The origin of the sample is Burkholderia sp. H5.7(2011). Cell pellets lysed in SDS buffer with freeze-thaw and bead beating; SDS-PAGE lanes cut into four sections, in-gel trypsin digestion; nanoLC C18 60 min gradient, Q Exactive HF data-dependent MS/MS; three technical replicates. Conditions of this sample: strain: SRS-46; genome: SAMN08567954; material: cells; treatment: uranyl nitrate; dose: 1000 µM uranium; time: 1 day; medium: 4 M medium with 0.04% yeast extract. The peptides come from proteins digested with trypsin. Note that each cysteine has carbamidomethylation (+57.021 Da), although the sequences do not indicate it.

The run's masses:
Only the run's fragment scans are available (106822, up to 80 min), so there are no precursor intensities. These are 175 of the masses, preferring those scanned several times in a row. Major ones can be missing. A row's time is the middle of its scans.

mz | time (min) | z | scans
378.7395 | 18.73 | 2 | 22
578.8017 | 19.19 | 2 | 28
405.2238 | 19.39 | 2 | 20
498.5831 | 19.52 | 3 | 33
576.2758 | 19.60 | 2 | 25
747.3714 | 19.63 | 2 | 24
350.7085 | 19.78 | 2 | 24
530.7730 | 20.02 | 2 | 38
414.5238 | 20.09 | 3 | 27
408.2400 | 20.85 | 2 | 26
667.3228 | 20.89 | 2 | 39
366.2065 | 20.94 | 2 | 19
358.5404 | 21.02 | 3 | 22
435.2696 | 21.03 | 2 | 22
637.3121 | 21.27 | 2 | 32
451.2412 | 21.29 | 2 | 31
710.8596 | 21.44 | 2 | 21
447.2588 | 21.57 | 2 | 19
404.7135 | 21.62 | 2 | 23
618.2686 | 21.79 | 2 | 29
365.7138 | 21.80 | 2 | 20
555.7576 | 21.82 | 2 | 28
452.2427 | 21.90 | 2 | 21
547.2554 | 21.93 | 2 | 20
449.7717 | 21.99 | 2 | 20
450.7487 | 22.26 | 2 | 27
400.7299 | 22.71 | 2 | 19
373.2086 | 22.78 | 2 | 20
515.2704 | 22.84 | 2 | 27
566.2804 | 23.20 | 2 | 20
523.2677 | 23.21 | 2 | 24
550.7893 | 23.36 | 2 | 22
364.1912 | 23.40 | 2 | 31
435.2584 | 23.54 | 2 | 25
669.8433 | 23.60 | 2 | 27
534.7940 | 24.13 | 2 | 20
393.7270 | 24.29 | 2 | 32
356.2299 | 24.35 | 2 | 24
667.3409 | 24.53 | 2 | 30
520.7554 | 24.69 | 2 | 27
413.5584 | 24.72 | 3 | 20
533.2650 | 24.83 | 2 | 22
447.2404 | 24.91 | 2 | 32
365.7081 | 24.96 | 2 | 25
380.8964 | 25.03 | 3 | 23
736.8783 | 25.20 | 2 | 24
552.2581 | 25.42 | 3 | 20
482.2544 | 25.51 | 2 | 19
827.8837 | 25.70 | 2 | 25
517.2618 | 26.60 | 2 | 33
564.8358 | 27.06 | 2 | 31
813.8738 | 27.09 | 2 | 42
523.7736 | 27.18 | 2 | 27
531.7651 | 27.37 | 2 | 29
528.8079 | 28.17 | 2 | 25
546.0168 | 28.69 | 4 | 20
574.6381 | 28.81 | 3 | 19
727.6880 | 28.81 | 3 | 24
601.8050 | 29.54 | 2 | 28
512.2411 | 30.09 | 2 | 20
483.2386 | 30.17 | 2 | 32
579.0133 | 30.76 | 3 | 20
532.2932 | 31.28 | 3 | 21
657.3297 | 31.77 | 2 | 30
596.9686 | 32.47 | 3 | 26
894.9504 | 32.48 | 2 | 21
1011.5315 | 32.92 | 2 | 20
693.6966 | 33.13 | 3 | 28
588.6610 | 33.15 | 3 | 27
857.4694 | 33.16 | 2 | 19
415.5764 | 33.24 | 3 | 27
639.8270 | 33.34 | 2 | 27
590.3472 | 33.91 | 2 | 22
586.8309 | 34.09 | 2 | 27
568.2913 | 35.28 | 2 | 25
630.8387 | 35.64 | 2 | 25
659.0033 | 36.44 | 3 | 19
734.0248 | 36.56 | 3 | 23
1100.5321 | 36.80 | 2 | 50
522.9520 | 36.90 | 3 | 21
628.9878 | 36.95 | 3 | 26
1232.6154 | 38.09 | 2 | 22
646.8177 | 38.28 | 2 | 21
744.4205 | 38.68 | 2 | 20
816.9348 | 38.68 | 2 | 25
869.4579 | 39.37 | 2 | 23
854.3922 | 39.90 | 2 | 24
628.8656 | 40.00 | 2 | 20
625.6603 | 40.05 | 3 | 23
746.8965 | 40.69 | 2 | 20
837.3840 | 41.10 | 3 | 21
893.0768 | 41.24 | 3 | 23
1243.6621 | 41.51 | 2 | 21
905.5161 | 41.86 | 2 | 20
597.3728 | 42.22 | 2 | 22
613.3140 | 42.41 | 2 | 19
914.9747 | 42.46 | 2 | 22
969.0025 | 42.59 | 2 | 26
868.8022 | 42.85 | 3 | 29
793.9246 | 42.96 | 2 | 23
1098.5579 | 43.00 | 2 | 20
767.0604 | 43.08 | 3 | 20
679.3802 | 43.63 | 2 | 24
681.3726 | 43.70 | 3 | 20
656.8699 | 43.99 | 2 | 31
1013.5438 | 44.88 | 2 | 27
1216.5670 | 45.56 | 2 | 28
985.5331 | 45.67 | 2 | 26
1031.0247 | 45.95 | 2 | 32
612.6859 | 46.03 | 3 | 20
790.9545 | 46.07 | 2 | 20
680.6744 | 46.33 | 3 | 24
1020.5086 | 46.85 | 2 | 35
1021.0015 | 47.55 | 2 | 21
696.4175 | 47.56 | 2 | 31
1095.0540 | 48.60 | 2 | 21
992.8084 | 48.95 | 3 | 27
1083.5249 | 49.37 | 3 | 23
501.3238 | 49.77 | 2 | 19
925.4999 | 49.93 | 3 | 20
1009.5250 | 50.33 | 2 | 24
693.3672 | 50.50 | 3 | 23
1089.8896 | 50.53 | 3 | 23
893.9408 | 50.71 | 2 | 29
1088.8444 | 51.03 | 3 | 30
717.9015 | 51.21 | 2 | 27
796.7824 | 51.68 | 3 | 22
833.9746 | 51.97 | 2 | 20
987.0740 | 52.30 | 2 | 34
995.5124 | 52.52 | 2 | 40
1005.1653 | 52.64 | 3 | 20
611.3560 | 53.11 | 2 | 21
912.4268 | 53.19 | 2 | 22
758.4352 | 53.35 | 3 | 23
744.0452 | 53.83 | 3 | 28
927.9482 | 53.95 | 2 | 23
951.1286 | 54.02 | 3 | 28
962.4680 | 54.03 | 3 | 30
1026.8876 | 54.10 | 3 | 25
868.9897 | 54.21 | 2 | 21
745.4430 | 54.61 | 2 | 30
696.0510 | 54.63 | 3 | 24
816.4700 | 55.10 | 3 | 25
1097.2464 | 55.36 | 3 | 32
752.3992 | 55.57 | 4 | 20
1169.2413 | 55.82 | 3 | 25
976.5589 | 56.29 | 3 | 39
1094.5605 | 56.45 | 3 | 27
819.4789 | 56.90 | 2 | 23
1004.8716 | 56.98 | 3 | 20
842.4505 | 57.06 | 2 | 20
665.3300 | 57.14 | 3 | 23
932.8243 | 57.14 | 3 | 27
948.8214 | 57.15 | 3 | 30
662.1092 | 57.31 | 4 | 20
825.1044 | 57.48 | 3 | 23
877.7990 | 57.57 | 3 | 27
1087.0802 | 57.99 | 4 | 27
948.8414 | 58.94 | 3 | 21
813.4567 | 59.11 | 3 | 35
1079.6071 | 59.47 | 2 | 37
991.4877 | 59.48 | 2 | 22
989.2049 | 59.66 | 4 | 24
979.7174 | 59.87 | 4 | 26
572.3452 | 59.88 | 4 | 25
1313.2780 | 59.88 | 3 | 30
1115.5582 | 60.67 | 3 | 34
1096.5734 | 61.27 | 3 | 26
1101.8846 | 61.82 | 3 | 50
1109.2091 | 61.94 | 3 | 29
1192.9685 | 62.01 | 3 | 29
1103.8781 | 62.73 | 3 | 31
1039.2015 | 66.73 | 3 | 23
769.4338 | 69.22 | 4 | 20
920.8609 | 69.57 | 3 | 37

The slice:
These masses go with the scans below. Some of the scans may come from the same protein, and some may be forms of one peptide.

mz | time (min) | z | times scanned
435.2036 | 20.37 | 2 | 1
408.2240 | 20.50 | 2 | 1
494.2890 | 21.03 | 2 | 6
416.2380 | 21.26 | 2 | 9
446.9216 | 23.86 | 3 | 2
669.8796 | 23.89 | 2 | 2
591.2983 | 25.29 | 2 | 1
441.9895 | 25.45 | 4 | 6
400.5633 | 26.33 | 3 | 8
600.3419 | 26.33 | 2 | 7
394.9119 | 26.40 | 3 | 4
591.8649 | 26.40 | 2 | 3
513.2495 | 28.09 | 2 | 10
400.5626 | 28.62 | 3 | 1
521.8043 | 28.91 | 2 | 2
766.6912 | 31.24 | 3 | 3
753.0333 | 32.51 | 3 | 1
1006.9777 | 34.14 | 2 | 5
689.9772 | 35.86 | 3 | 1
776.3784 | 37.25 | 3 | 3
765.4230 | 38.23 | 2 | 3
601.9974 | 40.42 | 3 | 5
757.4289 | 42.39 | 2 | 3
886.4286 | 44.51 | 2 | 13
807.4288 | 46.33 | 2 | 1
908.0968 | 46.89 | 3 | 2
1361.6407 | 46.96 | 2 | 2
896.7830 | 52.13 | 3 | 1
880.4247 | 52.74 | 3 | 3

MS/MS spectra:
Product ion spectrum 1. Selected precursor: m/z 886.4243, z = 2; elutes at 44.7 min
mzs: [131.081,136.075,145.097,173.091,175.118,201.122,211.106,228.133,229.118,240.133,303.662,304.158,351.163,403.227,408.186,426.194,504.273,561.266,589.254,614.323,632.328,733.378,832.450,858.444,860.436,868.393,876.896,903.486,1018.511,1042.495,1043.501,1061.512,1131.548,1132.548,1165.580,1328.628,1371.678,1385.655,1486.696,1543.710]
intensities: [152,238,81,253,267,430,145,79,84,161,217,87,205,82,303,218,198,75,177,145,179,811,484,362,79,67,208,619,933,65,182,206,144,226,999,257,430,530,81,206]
Ion assignments: Y immonium = 136.075, y1 = 175.118, a2 = 201.122, b2-H2O = 211.106, b2 = 229.118, y2 = 304.158, y3 = 403.227, b5-H2O = 426.194, y4 = 504.273, b6-H2O = 589.254, y5-H2O = 614.323, y5 = 632.328, y6 = 733.378, y7 = 832.450, y8 = 903.486, y9 = 1018.511, y10 = 1165.580, y11 = 1328.628, y12 = 1385.655, y13 = 1486.696, y14 = 1543.710
Best hit: EVGTGYFDAVTQTVER - 99%

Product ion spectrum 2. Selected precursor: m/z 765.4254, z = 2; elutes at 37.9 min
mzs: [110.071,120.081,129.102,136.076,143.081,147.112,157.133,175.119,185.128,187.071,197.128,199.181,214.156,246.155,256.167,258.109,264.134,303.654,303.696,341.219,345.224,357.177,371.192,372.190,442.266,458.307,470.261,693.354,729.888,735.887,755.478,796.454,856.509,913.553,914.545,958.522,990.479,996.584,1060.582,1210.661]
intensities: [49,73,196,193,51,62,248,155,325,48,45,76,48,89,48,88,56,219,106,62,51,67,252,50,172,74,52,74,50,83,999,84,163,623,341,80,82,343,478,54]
Ion assignments: AA internal = 143.081, a2 = 157.133, y1 = 175.119, b2 = 185.128, AD internal = 187.071, y2 = 246.155, b3 = 256.167, AAD internal = 258.109, y3 = 345.224, AADV internal = 357.177, b4 = 371.192, a5 = 442.266, y4 = 458.307, b5 = 470.261, y7 = 755.478, y9 = 913.553, y10-CH4SO = 996.584, y10 = 1060.582
Best hit: LAADVM(ox)GTPTVLVAR - 99%

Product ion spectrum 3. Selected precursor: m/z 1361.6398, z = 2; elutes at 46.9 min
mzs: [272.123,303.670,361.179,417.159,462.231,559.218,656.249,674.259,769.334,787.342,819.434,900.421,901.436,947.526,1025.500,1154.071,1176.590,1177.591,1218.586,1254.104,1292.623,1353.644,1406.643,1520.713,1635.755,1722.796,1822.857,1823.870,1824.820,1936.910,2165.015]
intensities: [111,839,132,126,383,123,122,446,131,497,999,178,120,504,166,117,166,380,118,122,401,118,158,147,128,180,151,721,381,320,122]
Ion assignments: AEA internal = 272.123, y3 = 361.179, b4 = 417.159, y4 = 462.231, b7-H2O = 656.249, b7 = 674.259, b8-H2O = 769.334, b8 = 787.342, y7 = 819.434, b9 = 900.421, y8 = 947.526, y10 = 1176.590, y12 = 1406.643, y16 = 1822.857
Best hit: TDAEAADLITSDIDDNDKPFLTGER - 90%

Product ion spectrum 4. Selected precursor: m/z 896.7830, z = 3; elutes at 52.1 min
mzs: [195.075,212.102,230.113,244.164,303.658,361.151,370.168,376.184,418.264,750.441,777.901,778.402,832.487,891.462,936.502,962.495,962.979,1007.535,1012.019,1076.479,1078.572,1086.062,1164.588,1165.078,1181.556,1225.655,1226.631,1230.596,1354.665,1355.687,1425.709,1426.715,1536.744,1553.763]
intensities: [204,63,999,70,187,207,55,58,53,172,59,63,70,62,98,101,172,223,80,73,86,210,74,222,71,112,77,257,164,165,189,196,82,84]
Ion assignments: b2-H2O = 212.102, b2 = 230.113, b3 = 361.151, FVE internal = 376.184, y4 = 418.264, y7 = 750.441, y9 = 936.502, y18²⁺ = 962.495, y10 = 1007.535, y19²⁺ = 1012.019, y11 = 1078.572, y22²⁺ = 1164.588, y12 = 1225.655, y13 = 1354.665, y14 = 1425.709, y14 iso1 = 1426.715, y15-NH3 = 1536.744, y15 = 1553.763
Best hit: TQMSAFVELQQAEFAAADKGFTAVK - 90%

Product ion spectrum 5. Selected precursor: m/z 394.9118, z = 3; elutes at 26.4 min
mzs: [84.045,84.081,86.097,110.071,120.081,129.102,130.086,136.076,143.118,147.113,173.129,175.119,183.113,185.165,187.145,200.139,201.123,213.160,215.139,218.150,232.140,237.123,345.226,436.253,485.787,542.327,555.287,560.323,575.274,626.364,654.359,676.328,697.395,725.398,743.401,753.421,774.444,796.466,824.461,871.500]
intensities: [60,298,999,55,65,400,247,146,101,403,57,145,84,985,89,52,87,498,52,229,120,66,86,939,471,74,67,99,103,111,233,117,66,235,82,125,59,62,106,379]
Ion assignments: E-H2O immonium = 84.045, K-NH3 immonium = 84.081, L/I immonium = 86.097, y1-H2O = 129.102, y1-NH3 = 130.086, y1 = 147.113, a2 = 185.165, y2-H2O = 200.139, y2-NH3 = 201.123, b2 = 213.160, y2 = 218.150, y8²⁺ = 436.253, y9²⁺ = 485.787, y10²⁺ = 542.327, PTREA internal = 555.287, PTREAV internal = 654.359, y7 = 774.444, y8 = 871.500
Best hit: VLVPTREAVAK - 99%

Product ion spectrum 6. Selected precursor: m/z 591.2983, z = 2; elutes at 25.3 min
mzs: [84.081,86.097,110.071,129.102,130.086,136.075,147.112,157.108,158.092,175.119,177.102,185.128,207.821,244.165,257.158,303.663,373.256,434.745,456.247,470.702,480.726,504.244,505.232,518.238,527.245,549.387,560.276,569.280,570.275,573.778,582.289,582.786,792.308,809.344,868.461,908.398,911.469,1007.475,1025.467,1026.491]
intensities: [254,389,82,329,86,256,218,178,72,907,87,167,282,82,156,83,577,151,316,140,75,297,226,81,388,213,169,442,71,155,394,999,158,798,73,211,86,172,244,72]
Ion assignments: Y immonium = 136.075, y1-H2O = 157.108, y1-NH3 = 158.092, y1 = 175.119, y2-NH3 = 257.158, y3 = 373.256, b9²⁺ = 504.244, parent-H2O²⁺ = 582.289, parent-NH3²⁺ = 582.786, b7-NH3 = 792.308, b7 = 809.344, b8 = 908.398, b9 = 1007.475
Best hit: RSYSAEDVVR - 90%

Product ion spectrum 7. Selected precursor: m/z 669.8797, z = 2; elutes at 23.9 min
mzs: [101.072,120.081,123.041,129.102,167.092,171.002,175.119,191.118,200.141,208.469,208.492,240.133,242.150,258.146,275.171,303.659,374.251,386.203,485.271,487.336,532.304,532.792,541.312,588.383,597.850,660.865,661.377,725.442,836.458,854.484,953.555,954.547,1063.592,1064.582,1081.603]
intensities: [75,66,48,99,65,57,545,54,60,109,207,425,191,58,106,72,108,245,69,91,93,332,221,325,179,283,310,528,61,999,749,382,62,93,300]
Ion assignments: Q immonium = 101.072, y1 = 175.119, AK internal = 200.141, b3-H2O = 240.133, LQ internal = 242.150, b3 = 258.146, y3 = 374.251, b4 = 386.203, b5 = 485.271, y4 = 487.336, y9-H2O²⁺ = 532.304, y9-NH3²⁺ = 532.792, y9²⁺ = 541.312, y5 = 588.383, y10²⁺ = 597.850, y6 = 725.442, y7 = 854.484, y8 = 953.555, y9-H2O = 1063.592, y9-NH3 = 1064.582, y9 = 1081.603
Best hit: GSLQVEHTIAKR - 99%

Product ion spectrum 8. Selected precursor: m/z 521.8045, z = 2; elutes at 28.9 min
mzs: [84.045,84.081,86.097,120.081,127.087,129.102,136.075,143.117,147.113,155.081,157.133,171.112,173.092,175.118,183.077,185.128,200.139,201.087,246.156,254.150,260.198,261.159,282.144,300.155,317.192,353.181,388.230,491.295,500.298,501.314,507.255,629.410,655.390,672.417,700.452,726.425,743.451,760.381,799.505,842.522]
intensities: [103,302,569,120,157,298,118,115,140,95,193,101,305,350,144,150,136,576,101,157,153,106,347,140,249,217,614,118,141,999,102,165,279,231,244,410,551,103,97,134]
Ion assignments: E-H2O immonium = 84.045, L/I immonium = 86.097, AV-CO internal = 143.117, LA-CO internal = 157.133, AV internal = 171.112, a2 = 173.092, y1 = 175.118, b2-H2O = 183.077, LA internal = 185.128, b2 = 201.087, y2 = 246.156, b3-H2O = 282.144, b3 = 300.155, y3 = 317.192, b4-H2O = 353.181, y4 = 388.230, y5 = 501.314, y6 = 672.417, y7 = 743.451, y8 = 842.522
Best hit: EAVAK(carb)LAAAR - 90%

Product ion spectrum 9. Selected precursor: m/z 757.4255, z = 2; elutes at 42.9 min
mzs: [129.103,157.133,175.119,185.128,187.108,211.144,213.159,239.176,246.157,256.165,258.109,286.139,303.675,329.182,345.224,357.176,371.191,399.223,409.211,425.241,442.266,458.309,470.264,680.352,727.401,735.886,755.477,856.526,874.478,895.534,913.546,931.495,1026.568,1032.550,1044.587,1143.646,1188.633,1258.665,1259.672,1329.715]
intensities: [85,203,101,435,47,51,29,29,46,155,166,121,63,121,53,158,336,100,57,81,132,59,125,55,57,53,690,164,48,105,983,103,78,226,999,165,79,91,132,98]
Against scan 2, this peptide measures about 16.00 Da lighter. Recurring here: that scan's b4, b5, y1, y2, y3, y4, y7 and y9. Moved by the same mass: that scan's y10 to 1044.587.
Ion assignments: a2 = 157.133, y1 = 175.119, b2 = 185.128, VL internal = 213.159, y2 = 246.157, b3 = 256.165, AAD internal = 258.109, ADV internal = 286.139, y3 = 345.224, AADV internal = 357.176, b4 = 371.191, TPTV internal = 399.223, a5 = 442.266, y4 = 458.309, b5 = 470.264, y7 = 755.477, y8 = 856.526, y9-H2O = 895.534, y9 = 913.546, y10-H2O = 1026.568, y10 = 1044.587, y11 = 1143.646, y12 = 1258.665, y12 iso1 = 1259.672, y13 = 1329.715
Best hit: LAADVMGTPTVLVAR - 99%

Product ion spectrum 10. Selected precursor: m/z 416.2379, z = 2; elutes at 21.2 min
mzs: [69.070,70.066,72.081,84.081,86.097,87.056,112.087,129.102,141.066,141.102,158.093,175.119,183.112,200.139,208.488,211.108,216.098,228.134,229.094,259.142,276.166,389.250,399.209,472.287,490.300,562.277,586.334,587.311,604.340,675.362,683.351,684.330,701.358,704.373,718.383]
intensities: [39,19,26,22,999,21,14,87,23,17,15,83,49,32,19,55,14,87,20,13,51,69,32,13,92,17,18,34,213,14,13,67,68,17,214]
Ion assignments: L/I immonium = 86.097, N immonium = 87.056, R-NH3 immonium = 112.087, y1-NH3 = 158.093, y1 = 175.119, a2 = 200.139, b2-NH3 = 211.108, NT internal = 216.098, b2 = 228.134, NN internal = 229.094, y2-NH3 = 259.142, y2 = 276.166, y3 = 389.250, y4-H2O = 472.287, y4 = 490.300, y5-H2O = 586.334, y5-NH3 = 587.311, y5 = 604.340, y6-NH3 = 701.358, y6 = 718.383
Best hit: INNTLTR - 99%

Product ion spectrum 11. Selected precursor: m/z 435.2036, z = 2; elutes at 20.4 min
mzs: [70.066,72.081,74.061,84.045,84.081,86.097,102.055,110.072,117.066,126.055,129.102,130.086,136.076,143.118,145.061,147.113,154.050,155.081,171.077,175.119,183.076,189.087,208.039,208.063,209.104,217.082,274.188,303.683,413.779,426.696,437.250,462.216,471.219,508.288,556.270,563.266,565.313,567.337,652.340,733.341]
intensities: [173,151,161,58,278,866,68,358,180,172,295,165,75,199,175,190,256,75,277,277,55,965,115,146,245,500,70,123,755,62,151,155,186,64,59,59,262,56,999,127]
Ion assignments: -
Best hit: no peptide assigned

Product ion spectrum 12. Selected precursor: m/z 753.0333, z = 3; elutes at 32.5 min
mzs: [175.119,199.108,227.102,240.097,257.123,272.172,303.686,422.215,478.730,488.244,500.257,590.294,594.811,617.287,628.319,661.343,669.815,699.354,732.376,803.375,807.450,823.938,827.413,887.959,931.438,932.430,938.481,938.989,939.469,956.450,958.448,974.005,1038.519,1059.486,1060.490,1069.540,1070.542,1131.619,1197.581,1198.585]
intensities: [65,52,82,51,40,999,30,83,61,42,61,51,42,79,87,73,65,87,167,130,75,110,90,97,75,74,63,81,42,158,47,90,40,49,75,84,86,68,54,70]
Ion assignments: y1 = 175.119, QQ internal = 257.123, y2 = 272.172, b8²⁺ = 478.730, y4 = 488.244, b4 = 500.257, b10-H2O²⁺ = 590.294, y5 = 617.287, b5 = 628.319, b6 = 699.354, y6 = 803.375, b7 = 827.413, y7 = 931.438, b8 = 956.450, y8 = 1059.486, y8 iso1 = 1060.490, b9 = 1069.540, b9 iso1 = 1070.542, b10 = 1197.581, b10 iso1 = 1198.585
Best hit: SRQQQAQELQQQWETDPR via the M+1 peak - 98%

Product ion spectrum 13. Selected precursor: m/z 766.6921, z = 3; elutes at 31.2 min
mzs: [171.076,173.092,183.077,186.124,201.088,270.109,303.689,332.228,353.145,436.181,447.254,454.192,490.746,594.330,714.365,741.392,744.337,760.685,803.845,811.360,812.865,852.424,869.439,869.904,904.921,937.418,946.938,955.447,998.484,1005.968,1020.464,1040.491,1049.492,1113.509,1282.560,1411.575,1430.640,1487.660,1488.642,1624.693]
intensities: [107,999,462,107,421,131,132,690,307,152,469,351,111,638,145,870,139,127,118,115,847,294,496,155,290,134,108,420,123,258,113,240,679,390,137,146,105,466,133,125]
Ion assignments: a2 = 173.092, b2-H2O = 183.077, GK internal = 186.124, b2 = 201.088, b3-H2O = 270.109, y3 = 332.228, y4 = 447.254, y8-H2O²⁺ = 490.746, y5 = 594.330, y6 = 741.392, y13²⁺ = 744.337, parent-H2O³⁺ = 760.685, y14-H2O²⁺ = 803.845, y14²⁺ = 812.865, y7-NH3 = 852.424, y7 = 869.439, y16²⁺ = 904.921, y17-NH3²⁺ = 946.938, b10 = 955.447, y8 = 998.484, y18²⁺ = 1005.968, y19-H2O²⁺ = 1040.491, y19²⁺ = 1049.492, y9 = 1113.509, b13-H2O = 1282.560, b14-H2O = 1411.575, y12 = 1430.640, y13 = 1487.660, y14 = 1624.693
Best hit: EASTTALHGSTEDEQFFDGKK - 99%

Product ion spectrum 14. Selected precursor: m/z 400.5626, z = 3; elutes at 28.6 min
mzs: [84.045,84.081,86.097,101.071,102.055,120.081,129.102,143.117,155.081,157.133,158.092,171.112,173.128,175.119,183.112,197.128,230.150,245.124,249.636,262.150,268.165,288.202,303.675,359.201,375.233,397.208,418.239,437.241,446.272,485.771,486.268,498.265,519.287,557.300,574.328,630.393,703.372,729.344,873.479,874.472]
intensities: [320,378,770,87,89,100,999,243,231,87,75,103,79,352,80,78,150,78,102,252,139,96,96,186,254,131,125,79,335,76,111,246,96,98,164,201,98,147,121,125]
Ion assignments: E-H2O immonium = 84.045, K-NH3 immonium = 84.081, L/I immonium = 86.097, Q immonium = 101.071, E immonium = 102.055, y1-NH3 = 158.092, y1 = 175.119, b2 = 230.150, y2-NH3 = 245.124, y2 = 262.150, PGL internal = 268.165, y3 = 375.233, PGLE internal = 397.208, y8²⁺ = 437.241, y4 = 446.272, y9²⁺ = 485.771, y5-NH3 = 557.300, y5 = 574.328, y6 = 703.372, y8 = 873.479
Best hit: TKPGLEQAISR - 99%

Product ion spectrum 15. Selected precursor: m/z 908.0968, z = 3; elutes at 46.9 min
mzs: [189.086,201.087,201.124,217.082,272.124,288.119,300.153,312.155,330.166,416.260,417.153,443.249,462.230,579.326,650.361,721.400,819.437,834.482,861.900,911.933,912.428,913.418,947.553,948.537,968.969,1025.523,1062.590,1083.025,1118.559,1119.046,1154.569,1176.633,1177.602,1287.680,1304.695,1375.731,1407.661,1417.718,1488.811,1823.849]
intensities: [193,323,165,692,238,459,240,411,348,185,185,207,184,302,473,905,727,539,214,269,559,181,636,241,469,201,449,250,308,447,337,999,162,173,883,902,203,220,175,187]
Ion assignments: a2 = 189.086, b2 = 217.082, b3 = 288.119, y4 = 462.230, y7 = 819.437, y16²⁺ = 911.933, y16²⁺ iso1 = 912.428
Best hit: TDAEAADLITSDIDDNDKPFLTGER - 60%

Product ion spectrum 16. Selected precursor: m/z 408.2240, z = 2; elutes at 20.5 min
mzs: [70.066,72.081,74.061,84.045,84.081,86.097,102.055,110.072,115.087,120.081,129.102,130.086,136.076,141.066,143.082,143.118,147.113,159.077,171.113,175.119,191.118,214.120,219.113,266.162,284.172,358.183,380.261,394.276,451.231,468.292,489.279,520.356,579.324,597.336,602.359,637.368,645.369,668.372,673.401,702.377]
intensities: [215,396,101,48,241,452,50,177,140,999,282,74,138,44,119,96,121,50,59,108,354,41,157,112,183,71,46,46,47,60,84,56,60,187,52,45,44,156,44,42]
Ion assignments: E-H2O immonium = 84.045, K-NH3 immonium = 84.081, L/I immonium = 86.097, E immonium = 102.055, H immonium = 110.072, F immonium = 120.081, y1-H2O = 129.102, y1-NH3 = 130.086, y1 = 147.113, a2 = 191.118, b2 = 219.113, y2-H2O = 266.162, y2 = 284.172, EAIH internal = 451.231, y4 = 468.292, y5-H2O = 579.324, y5 = 597.336, y6 = 668.372
Best hit: FAEAIHK - 99%
Probable co-eluting peptide: AAAIVTNR/2 at m/z 408.24, with b2 = 143.082, y1 = 175.119, b3 = 214.120, y4 = 489.279, y5 = 602.359, y6 = 673.401

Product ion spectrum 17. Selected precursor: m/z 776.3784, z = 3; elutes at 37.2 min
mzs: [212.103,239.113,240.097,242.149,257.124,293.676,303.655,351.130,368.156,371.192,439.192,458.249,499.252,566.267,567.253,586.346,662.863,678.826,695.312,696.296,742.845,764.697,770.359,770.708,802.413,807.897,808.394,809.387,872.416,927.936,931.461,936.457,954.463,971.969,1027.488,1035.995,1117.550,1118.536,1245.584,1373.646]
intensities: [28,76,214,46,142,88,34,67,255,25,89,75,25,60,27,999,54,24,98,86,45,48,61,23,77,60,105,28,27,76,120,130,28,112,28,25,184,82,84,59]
Ion assignments: b2-H2O = 239.113, b2-NH3 = 240.097, LQ internal = 242.149, b2 = 257.124, y4²⁺ = 293.676, b3-NH3 = 368.156, QEL internal = 371.192, b4-NH3 = 439.192, QELQ internal = 499.252, b5-H2O = 566.267, b5-NH3 = 567.253, y4 = 586.346, y10-NH3²⁺ = 678.826, b6-H2O = 695.312, b6-NH3 = 696.296, y11-NH3²⁺ = 742.845, parent-H2O³⁺ = 770.359, parent-NH3³⁺ = 770.708, y6 = 802.413, y12²⁺ = 807.897, b7-H2O = 808.394, b7-NH3 = 809.387, y13²⁺ = 872.416, y14-NH3²⁺ = 927.936, y7 = 931.461, y14²⁺ = 936.457, b8 = 954.463, y15²⁺ = 971.969, y16-NH3²⁺ = 1027.488, y16²⁺ = 1035.995, y8 = 1117.550, y9 = 1245.584, y10 = 1373.646
Best hit: QQQAQELQQQWETDPRWK - 99%

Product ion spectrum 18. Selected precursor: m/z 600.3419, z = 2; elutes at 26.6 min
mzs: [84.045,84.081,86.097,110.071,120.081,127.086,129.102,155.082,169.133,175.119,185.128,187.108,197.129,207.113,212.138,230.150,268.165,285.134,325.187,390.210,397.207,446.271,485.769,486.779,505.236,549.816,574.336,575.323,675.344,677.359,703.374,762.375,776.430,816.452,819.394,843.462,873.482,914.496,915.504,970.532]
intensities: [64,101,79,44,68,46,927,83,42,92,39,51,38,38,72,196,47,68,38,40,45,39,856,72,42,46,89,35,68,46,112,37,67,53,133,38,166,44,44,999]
The same neutral mass as scan 14, at another charge, but 2 min earlier. Shared peaks include that scan's b2, y1, y4, y5, y6, y8 and y9²⁺.
Ion assignments: E-H2O immonium = 84.045, K-NH3 immonium = 84.081, L/I immonium = 86.097, PG-CO internal = 127.086, PG internal = 155.082, y1 = 175.119, AI internal = 185.128, b2-H2O = 212.138, b2 = 230.150, PGL internal = 268.165, PGLE internal = 397.207, y4 = 446.271, y9²⁺ = 485.769, y10²⁺ = 549.816, y5 = 574.336, y6 = 703.374, y7 = 816.452, y8 = 873.482, y9 = 970.532
Best hit: TKPGLEQAISR - 99%

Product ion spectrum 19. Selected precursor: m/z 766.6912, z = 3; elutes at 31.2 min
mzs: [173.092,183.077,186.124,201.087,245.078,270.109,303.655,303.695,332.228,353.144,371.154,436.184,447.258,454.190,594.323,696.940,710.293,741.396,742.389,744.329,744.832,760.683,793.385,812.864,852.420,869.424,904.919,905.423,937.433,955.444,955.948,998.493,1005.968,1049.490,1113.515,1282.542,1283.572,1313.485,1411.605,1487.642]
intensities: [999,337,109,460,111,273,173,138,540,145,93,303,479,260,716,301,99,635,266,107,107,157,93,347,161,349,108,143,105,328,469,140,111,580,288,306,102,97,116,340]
The same precursor as scan 13 and at about the same time. Shared peaks include that scan's y8, y9, y13, y13²⁺, y14²⁺, y16²⁺, y18²⁺ and y19²⁺.
Ion assignments: a2 = 173.092, b2-H2O = 183.077, GK internal = 186.124, b2 = 201.087, ED internal = 245.078, b3-H2O = 270.109, y3 = 332.228, b4-H2O = 371.154, y4 = 447.258, y5 = 594.323, y6 = 741.396, y13²⁺ = 744.329, y13²⁺ iso1 = 744.832, parent-H2O³⁺ = 760.683, b8-H2O = 793.385, y14²⁺ = 812.864, y7-NH3 = 852.420, y15²⁺ = 869.424, y16²⁺ = 904.919, y16²⁺ iso1 = 905.423, b10-H2O = 937.433, b10 = 955.444, y8 = 998.493, y18²⁺ = 1005.968, y19²⁺ = 1049.490, y9 = 1113.515, b13-H2O = 1282.542, b14-H2O = 1411.605, y13 = 1487.642
Best hit: EASTTALHGSTEDEQFFDGKK - 99%

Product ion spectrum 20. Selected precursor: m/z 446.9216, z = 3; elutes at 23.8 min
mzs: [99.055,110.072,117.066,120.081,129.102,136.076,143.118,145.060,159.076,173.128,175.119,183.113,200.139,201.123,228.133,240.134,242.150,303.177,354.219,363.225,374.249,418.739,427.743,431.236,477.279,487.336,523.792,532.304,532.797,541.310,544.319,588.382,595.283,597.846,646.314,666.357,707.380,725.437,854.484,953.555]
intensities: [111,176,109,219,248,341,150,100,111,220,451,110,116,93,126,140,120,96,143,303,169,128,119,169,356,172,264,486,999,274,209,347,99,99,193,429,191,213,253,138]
Same neutral mass as scan 7, in a different charge state and at about the same time. The peaks in common include that scan's y3, y4, y5, y6, y7, y8, y9²⁺ and y10²⁺.
Ion assignments: H immonium = 110.072, a2 = 117.066, b2 = 145.060, SL-CO internal = 173.128, y1 = 175.119, SL-H2O internal = 183.113, AK internal = 200.139, SL internal = 201.123, QV internal = 228.133, b3-H2O = 240.134, LQ internal = 242.150, y6-H2O²⁺ = 354.219, y6²⁺ = 363.225, y3 = 374.249, y7-H2O²⁺ = 418.739, y7²⁺ = 427.743, y8²⁺ = 477.279, y4 = 487.336, y9-H2O²⁺ = 532.304, y9-NH3²⁺ = 532.797, y9²⁺ = 541.310, y5 = 588.382, y10²⁺ = 597.846, y6 = 725.437, y7 = 854.484, y8 = 953.555
Best hit: GSLQVEHTIAKR - 99%

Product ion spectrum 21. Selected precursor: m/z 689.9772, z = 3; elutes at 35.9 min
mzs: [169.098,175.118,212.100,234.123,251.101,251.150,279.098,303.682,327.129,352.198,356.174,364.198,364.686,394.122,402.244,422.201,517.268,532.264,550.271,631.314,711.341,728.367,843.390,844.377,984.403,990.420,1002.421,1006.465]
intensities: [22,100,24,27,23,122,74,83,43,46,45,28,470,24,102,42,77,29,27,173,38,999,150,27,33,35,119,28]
Ion assignments: -
Best hit: none found

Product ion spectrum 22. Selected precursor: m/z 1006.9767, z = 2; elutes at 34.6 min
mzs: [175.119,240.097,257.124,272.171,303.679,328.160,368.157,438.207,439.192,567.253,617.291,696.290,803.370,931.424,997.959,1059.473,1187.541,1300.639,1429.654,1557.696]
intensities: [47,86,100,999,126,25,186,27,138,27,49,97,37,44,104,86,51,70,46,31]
Against scan 17, this peptide measures about 314.17 Da lighter. Shared peaks include that scan's b2. Moved by the same mass: that scan's y4 to 272.171 (y2 here), y7 to 617.291 (y5 here), y8 to 803.370 (y6 here), y9 to 931.424 (y7 here), y10 to 1059.473 (y8 here).
Ion assignments: y1 = 175.119, b2-NH3 = 240.097, b2 = 257.124, y2 = 272.171, QQA internal = 328.160, b3-NH3 = 368.157, b4-H2O = 438.207, b4-NH3 = 439.192, b5-NH3 = 567.253, y5 = 617.291, b6-NH3 = 696.290, y6 = 803.370, y7 = 931.424, parent-H2O²⁺ = 997.959, y8 = 1059.473, y9 = 1187.541, y10 = 1300.639, y11 = 1429.654
Best hit: QQQAQELQQQWETDPR - 99%

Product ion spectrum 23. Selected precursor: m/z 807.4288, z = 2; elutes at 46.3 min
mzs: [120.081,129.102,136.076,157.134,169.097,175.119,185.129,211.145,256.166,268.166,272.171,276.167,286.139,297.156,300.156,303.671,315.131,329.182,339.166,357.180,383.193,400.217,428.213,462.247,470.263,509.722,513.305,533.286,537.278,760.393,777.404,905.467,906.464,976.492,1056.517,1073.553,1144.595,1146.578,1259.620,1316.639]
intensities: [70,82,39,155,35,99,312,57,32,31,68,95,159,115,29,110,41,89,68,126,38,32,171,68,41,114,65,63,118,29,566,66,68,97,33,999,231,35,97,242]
Ion assignments: F immonium = 120.081, a2 = 157.134, AP internal = 169.097, y1 = 175.119, b2 = 185.129, y2 = 276.167, IGD internal = 286.139, PAQ internal = 297.156, AIGD internal = 357.180, y3 = 462.247, b5 = 470.263, y4 = 533.286, y9²⁺ = 537.278, y6 = 777.404, y7 = 905.467, y7 iso1 = 906.464, y8 = 976.492, y9-NH3 = 1056.517, y9 = 1073.553, y10 = 1144.595, y11 = 1259.620, y12 = 1316.639
Best hit: LAIGDAPAQPFAWTR - 99%

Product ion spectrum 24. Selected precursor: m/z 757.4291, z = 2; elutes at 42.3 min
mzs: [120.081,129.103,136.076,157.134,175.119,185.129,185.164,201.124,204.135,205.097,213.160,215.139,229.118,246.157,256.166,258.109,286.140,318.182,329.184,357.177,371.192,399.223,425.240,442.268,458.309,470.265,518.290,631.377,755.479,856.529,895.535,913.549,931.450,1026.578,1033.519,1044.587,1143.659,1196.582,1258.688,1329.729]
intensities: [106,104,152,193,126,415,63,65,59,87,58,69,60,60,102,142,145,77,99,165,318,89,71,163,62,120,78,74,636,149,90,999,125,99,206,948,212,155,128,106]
The same precursor as scan 9. Recurring here: scan 9's y4, y7, y8, y9, y10, y11, y12 and y13.
Ion assignments: a2 = 157.134, y1 = 175.119, b2 = 185.129, VL-CO internal = 185.164, TV internal = 201.124, VL internal = 213.160, y2 = 246.157, b3 = 256.166, AAD internal = 258.109, ADV internal = 286.140, AADV internal = 357.177, b4 = 371.192, TPTV internal = 399.223, a5 = 442.268, y4 = 458.309, b5 = 470.265, y7 = 755.479, y8 = 856.529, y9-H2O = 895.535, y9 = 913.549, y10-H2O = 1026.578, y10 = 1044.587, y11 = 1143.659, y12 = 1258.688, y13 = 1329.729
Best hit: LAADVMGTPTVLVAR - 99%

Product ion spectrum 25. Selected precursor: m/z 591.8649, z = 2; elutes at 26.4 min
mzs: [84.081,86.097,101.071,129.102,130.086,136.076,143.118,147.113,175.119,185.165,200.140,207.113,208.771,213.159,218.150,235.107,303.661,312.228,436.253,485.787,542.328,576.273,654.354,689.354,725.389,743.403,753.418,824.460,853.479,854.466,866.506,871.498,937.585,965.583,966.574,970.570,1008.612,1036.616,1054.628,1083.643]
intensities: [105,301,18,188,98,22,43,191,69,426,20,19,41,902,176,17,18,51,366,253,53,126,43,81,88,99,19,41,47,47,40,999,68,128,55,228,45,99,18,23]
Same neutral mass as scan 5, in a different charge state and at about the same time. The peaks in common include that scan's b2, y1, y2, y8, y8²⁺, y9²⁺ and y10²⁺.
Ion assignments: K-NH3 immonium = 84.081, L/I immonium = 86.097, y1-H2O = 129.102, y1-NH3 = 130.086, y1 = 147.113, a2 = 185.165, y2-H2O = 200.140, b2 = 213.159, y2 = 218.150, b3 = 312.228, y8²⁺ = 436.253, y9²⁺ = 485.787, y10²⁺ = 542.328, PTREAV internal = 654.354, y8-NH3 = 854.466, b8 = 866.506, y8 = 871.498, a9 = 937.585, b9 = 965.583, y9 = 970.570, b10 = 1036.616, y10 = 1083.643
Best hit: VLVPTREAVAK - 99%

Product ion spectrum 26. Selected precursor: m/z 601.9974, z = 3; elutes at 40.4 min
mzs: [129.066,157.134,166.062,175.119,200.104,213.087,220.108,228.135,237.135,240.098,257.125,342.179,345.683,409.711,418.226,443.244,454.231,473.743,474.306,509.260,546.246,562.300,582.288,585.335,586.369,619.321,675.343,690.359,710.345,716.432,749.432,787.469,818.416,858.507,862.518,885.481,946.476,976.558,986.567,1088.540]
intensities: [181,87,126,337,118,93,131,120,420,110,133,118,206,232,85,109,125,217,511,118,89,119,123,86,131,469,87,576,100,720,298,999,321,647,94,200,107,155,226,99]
Ion assignments: -
Best hit: no peptide assigned

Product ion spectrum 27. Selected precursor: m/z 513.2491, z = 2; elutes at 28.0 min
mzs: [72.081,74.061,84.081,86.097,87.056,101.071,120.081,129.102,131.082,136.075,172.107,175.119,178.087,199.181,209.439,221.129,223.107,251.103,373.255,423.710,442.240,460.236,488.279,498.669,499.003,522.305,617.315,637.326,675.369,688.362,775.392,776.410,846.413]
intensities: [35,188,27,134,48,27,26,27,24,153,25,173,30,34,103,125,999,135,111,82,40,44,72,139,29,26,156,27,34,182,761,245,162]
Ion assignments: V immonium = 72.081, Y immonium = 136.075, y1 = 175.119, a2 = 223.107, b2 = 251.103, y3 = 373.255, y4 = 488.279, y5 = 617.315, y6 = 688.362, y7 = 775.392
Best hit: SYSAEDVVR - 99%

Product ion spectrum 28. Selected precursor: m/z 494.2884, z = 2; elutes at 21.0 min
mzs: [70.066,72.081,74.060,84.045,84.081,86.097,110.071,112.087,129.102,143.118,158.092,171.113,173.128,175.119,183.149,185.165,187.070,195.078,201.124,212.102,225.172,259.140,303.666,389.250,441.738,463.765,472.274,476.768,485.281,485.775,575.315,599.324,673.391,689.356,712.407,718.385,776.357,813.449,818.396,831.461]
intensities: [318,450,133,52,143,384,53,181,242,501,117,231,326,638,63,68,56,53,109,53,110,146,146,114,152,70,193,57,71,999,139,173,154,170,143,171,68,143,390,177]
Compared with scan 10, the neutral mass is about 156.10 Da heavier. The peaks in common include that scan's y1, y3 and y6.
Ion assignments: T immonium = 74.060, L/I immonium = 86.097, R-NH3 immonium = 112.087, y1-NH3 = 158.092, y1 = 175.119, y2-NH3 = 259.140, y3 = 389.250, parent-H2O²⁺ = 485.281, parent-NH3²⁺ = 485.775, b5 = 599.324, b6 = 712.407, y6 = 718.385, b7 = 813.449, y7 = 831.461
Best hit: RINNTLTR - 95%

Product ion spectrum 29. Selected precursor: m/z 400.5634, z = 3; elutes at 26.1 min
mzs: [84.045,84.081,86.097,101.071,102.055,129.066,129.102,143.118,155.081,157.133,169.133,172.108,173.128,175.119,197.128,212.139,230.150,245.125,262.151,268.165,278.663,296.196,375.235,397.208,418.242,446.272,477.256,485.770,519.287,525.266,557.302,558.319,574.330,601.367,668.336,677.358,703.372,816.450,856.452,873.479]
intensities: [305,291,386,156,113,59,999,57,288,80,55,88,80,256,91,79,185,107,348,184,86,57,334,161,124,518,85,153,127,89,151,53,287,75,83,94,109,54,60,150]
Same neutral mass as scan 18, at another charge. Recurring here: scan 18's b2, y1, y4, y5, y6, y7, y8 and y9²⁺.
Ion assignments: E-H2O immonium = 84.045, K-NH3 immonium = 84.081, L/I immonium = 86.097, Q immonium = 101.071, E immonium = 102.055, PG internal = 155.081, y1 = 175.119, b2-H2O = 212.139, b2 = 230.150, y2-NH3 = 245.125, y2 = 262.151, PGL internal = 268.165, y5-H2O²⁺ = 278.663, y3 = 375.235, PGLE internal = 397.208, y4 = 446.272, y9-NH3²⁺ = 477.256, y9²⁺ = 485.770, PGLEQ internal = 525.266, y5-NH3 = 557.302, y5 = 574.330, y6 = 703.372, y7 = 816.450, y8-NH3 = 856.452, y8 = 873.479
Best hit: TKPGLEQAISR - 99%

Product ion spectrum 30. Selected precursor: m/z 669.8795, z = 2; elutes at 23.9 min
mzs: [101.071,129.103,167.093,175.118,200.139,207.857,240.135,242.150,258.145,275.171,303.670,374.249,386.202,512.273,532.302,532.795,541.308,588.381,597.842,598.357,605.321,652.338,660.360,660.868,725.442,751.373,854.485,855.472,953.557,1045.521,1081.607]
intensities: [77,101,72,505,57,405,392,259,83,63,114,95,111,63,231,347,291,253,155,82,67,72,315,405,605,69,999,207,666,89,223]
Same precursor as scan 7 and at about the same time. The peaks in common include scan 7's y1, y3, y5, y6, y7, y8, y9 and y9²⁺.
Ion assignments: Q immonium = 101.071, y1 = 175.118, AK internal = 200.139, b3-H2O = 240.135, LQ internal = 242.150, b3 = 258.145, y3 = 374.249, b4 = 386.202, y9-H2O²⁺ = 532.302, y9-NH3²⁺ = 532.795, y9²⁺ = 541.308, y5 = 588.381, parent-H2O²⁺ = 660.868, y6 = 725.442, b7 = 751.373, y7 = 854.485, y8 = 953.557, y9 = 1081.607
Best hit: GSLQVEHTIAKR - 99%

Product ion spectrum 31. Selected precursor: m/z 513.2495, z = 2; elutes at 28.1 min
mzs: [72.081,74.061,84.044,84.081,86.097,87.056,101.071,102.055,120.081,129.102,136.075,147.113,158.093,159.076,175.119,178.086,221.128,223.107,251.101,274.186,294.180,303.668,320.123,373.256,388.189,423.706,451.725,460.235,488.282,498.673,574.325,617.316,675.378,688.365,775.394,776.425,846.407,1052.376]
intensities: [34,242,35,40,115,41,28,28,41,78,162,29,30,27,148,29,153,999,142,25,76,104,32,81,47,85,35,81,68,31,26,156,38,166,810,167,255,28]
The same precursor as scan 27 and at about the same time. Recurring here: that scan's b2, y1, y3, y4, y5, y6 and y7.
Ion assignments: V immonium = 72.081, E-H2O immonium = 84.044, E immonium = 102.055, Y immonium = 136.075, y1-NH3 = 158.093, SA internal = 159.076, y1 = 175.119, a2 = 223.107, b2 = 251.101, y2 = 274.186, b3-H2O = 320.123, y3 = 373.256, y4 = 488.282, y5 = 617.316, y6 = 688.365, y7 = 775.394
Best hit: SYSAEDVVR - 99%

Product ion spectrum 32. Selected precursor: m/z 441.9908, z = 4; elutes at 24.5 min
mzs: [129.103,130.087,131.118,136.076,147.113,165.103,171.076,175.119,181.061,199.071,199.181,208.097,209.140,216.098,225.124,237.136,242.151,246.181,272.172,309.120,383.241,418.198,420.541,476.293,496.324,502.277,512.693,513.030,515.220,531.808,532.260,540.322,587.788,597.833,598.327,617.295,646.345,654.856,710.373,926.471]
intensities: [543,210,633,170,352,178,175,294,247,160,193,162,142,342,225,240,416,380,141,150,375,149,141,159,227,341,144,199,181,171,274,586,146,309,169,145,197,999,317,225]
Ion assignments: -
Best hit: unknown

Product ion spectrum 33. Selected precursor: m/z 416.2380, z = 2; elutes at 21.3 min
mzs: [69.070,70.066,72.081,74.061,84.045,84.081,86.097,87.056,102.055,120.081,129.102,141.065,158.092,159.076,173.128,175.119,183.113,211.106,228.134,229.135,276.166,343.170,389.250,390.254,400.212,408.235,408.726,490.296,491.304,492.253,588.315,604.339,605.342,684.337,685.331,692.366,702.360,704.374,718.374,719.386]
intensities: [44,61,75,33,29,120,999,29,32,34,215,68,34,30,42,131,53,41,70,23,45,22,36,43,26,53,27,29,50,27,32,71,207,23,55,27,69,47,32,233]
The same precursor as scan 10 and at about the same time. Recurring here: scan 10's b2, y1, y2, y3, y4 and y5.
Ion assignments: T immonium = 74.061, L/I immonium = 86.097, N immonium = 87.056, y1-NH3 = 158.092, y1 = 175.119, b2-NH3 = 211.106, b2 = 228.134, b2 iso1 = 229.135, y2 = 276.166, y3 = 389.250, y4 = 490.296, y5 = 604.339
Best hit: INNTLTR - 99%

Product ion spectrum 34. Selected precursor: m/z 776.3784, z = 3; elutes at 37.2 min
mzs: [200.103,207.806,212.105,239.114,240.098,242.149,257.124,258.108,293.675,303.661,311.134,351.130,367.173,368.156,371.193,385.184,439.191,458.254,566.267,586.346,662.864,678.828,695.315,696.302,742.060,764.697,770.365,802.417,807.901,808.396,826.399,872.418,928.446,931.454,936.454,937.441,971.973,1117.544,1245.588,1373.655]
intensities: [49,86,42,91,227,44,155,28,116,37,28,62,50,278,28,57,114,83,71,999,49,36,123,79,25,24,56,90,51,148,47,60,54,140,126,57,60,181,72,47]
The same precursor as scan 17 and at about the same time. Recurring here: scan 17's y7, y8, y9, y10, y12²⁺, y13²⁺, y14²⁺ and y15²⁺.
Ion assignments: QA internal = 200.103, b2-H2O = 239.114, b2-NH3 = 240.098, LQ internal = 242.149, b2 = 257.124, QE internal = 258.108, y4²⁺ = 293.675, b3-H2O = 367.173, b3-NH3 = 368.156, QEL internal = 371.193, b3 = 385.184, b4-NH3 = 439.191, b5-H2O = 566.267, y4 = 586.346, y10-NH3²⁺ = 678.828, b6-H2O = 695.315, b6-NH3 = 696.302, parent-H2O³⁺ = 770.365, y6 = 802.417, y12²⁺ = 807.901, b7-H2O = 808.396, b7 = 826.399, y13²⁺ = 872.418, y7 = 931.454, y14²⁺ = 936.454, b8-NH3 = 937.441, y15²⁺ = 971.973, y8 = 1117.544, y9 = 1245.588, y10 = 1373.655
Best hit: QQQAQELQQQWETDPRWK - 99%

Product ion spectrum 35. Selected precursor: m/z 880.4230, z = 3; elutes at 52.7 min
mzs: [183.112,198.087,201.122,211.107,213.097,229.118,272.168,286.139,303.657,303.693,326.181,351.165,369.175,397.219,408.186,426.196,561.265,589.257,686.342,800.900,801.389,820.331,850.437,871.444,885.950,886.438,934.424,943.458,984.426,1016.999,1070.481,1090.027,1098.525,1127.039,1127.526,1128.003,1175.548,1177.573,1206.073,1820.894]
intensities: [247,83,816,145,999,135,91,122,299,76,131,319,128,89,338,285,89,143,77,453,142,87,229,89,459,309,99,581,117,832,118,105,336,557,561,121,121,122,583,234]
Ion assignments: a2 = 201.122, b2-H2O = 211.107, y2 = 213.097, b2 = 229.118, b3 = 286.139, y3 = 326.181, b4-H2O = 369.175, y4 = 397.219, b5-H2O = 426.196, b6-H2O = 589.257, y7 = 686.342, y15²⁺ = 800.900, y16²⁺ = 850.437, y17²⁺ = 885.950, y18²⁺ = 943.458, y19²⁺ = 1016.999, y20-NH3²⁺ = 1090.027, y20²⁺ = 1098.525, y21²⁺ = 1127.039, y22²⁺ = 1177.573, y23²⁺ = 1206.073
Best hit: EVGTGYFDAVTQTVEREASTTALHG - 99%

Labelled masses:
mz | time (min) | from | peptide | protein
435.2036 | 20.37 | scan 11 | unknown | -
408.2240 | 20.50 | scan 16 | FAEAIHK | Isocitrate lyase (A0A119VBR7)
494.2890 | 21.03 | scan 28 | RINNTLTR | Isocitrate lyase (A0A119VBR7)
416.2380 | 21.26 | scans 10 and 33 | INNTLTR | Isocitrate lyase (A0A119VBR7)
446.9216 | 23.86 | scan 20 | GSLQVEHTIAKR | Isocitrate lyase (A0A119VBR7)
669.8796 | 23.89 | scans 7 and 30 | GSLQVEHTIAKR | Isocitrate lyase (A0A119VBR7)
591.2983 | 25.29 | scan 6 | RSYSAEDVVR | a variant or close relative of Isocitrate lyase (A0A119VBR7)
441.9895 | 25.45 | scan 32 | unknown | -
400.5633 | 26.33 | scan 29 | TKPGLEQAISR | Isocitrate lyase (A0A119VBR7)
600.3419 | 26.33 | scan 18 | TKPGLEQAISR | Isocitrate lyase (A0A119VBR7)
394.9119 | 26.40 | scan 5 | VLVPTREAVAK | Isocitrate lyase (A0A119VBR7)
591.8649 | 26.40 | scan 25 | VLVPTREAVAK | Isocitrate lyase (A0A119VBR7)
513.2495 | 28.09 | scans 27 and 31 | SYSAEDVVR | a variant or close relative of Isocitrate lyase (A0A119VBR7)
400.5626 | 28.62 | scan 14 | TKPGLEQAISR | Isocitrate lyase (A0A119VBR7)
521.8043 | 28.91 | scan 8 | EAVAK(carb)LAAAR | Isocitrate lyase (A0A119VBR7)
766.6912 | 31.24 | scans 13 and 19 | EASTTALHGSTEDEQFFDGKK | Isocitrate lyase (A0A119VBR7)
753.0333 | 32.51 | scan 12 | SRQQQAQELQQQWETDPR via the M+1 peak | a variant or close relative of Isocitrate lyase (A0A119VBR7)
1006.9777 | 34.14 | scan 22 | QQQAQELQQQWETDPR | a variant or close relative of Isocitrate lyase (A0A119VBR7)
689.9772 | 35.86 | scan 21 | unknown | -
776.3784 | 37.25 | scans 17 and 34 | QQQAQELQQQWETDPRWK | a variant or close relative of Isocitrate lyase (A0A119VBR7)
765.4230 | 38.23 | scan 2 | LAADVM(ox)GTPTVLVAR | Isocitrate lyase (A0A119VBR7)
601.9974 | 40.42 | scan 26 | unknown | -
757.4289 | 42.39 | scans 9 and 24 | LAADVMGTPTVLVAR | Isocitrate lyase (A0A119VBR7)
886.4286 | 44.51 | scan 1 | EVGTGYFDAVTQTVER | Isocitrate lyase (A0A119VBR7)
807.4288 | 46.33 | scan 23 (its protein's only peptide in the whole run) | LAIGDAPAQPFAWTR | 3-methylcrotonyl-CoA carboxylase (A0A1B4Q305) (rests on one peptide)
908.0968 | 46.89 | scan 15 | TDAEAADLITSDIDDNDKPFLTGER (uncertain) | Isocitrate lyase (A0A119VBR7), if the peptide is right
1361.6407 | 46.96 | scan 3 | TDAEAADLITSDIDDNDKPFLTGER | Isocitrate lyase (A0A119VBR7)
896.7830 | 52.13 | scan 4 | TQMSAFVELQQAEFAAADKGFTAVK | Isocitrate lyase (A0A119VBR7)
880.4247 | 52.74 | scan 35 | EVGTGYFDAVTQTVEREASTTALHG | Isocitrate lyase (A0A119VBR7)

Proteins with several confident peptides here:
- Scans 1, 2, 3, 4, 5, 6, 7, 8, 9, 10, 12, 13, 14, 16, 17, 18, 19, 20, 22, 24, 25, 27, 28, 29, 30, 31, 33, 34 and 35: 18 peptides of Isocitrate lyase (WK53_16685, A0A119VBR7, Burkholderia ubonensis) or of its close relatives. Scan 15 may belong here too.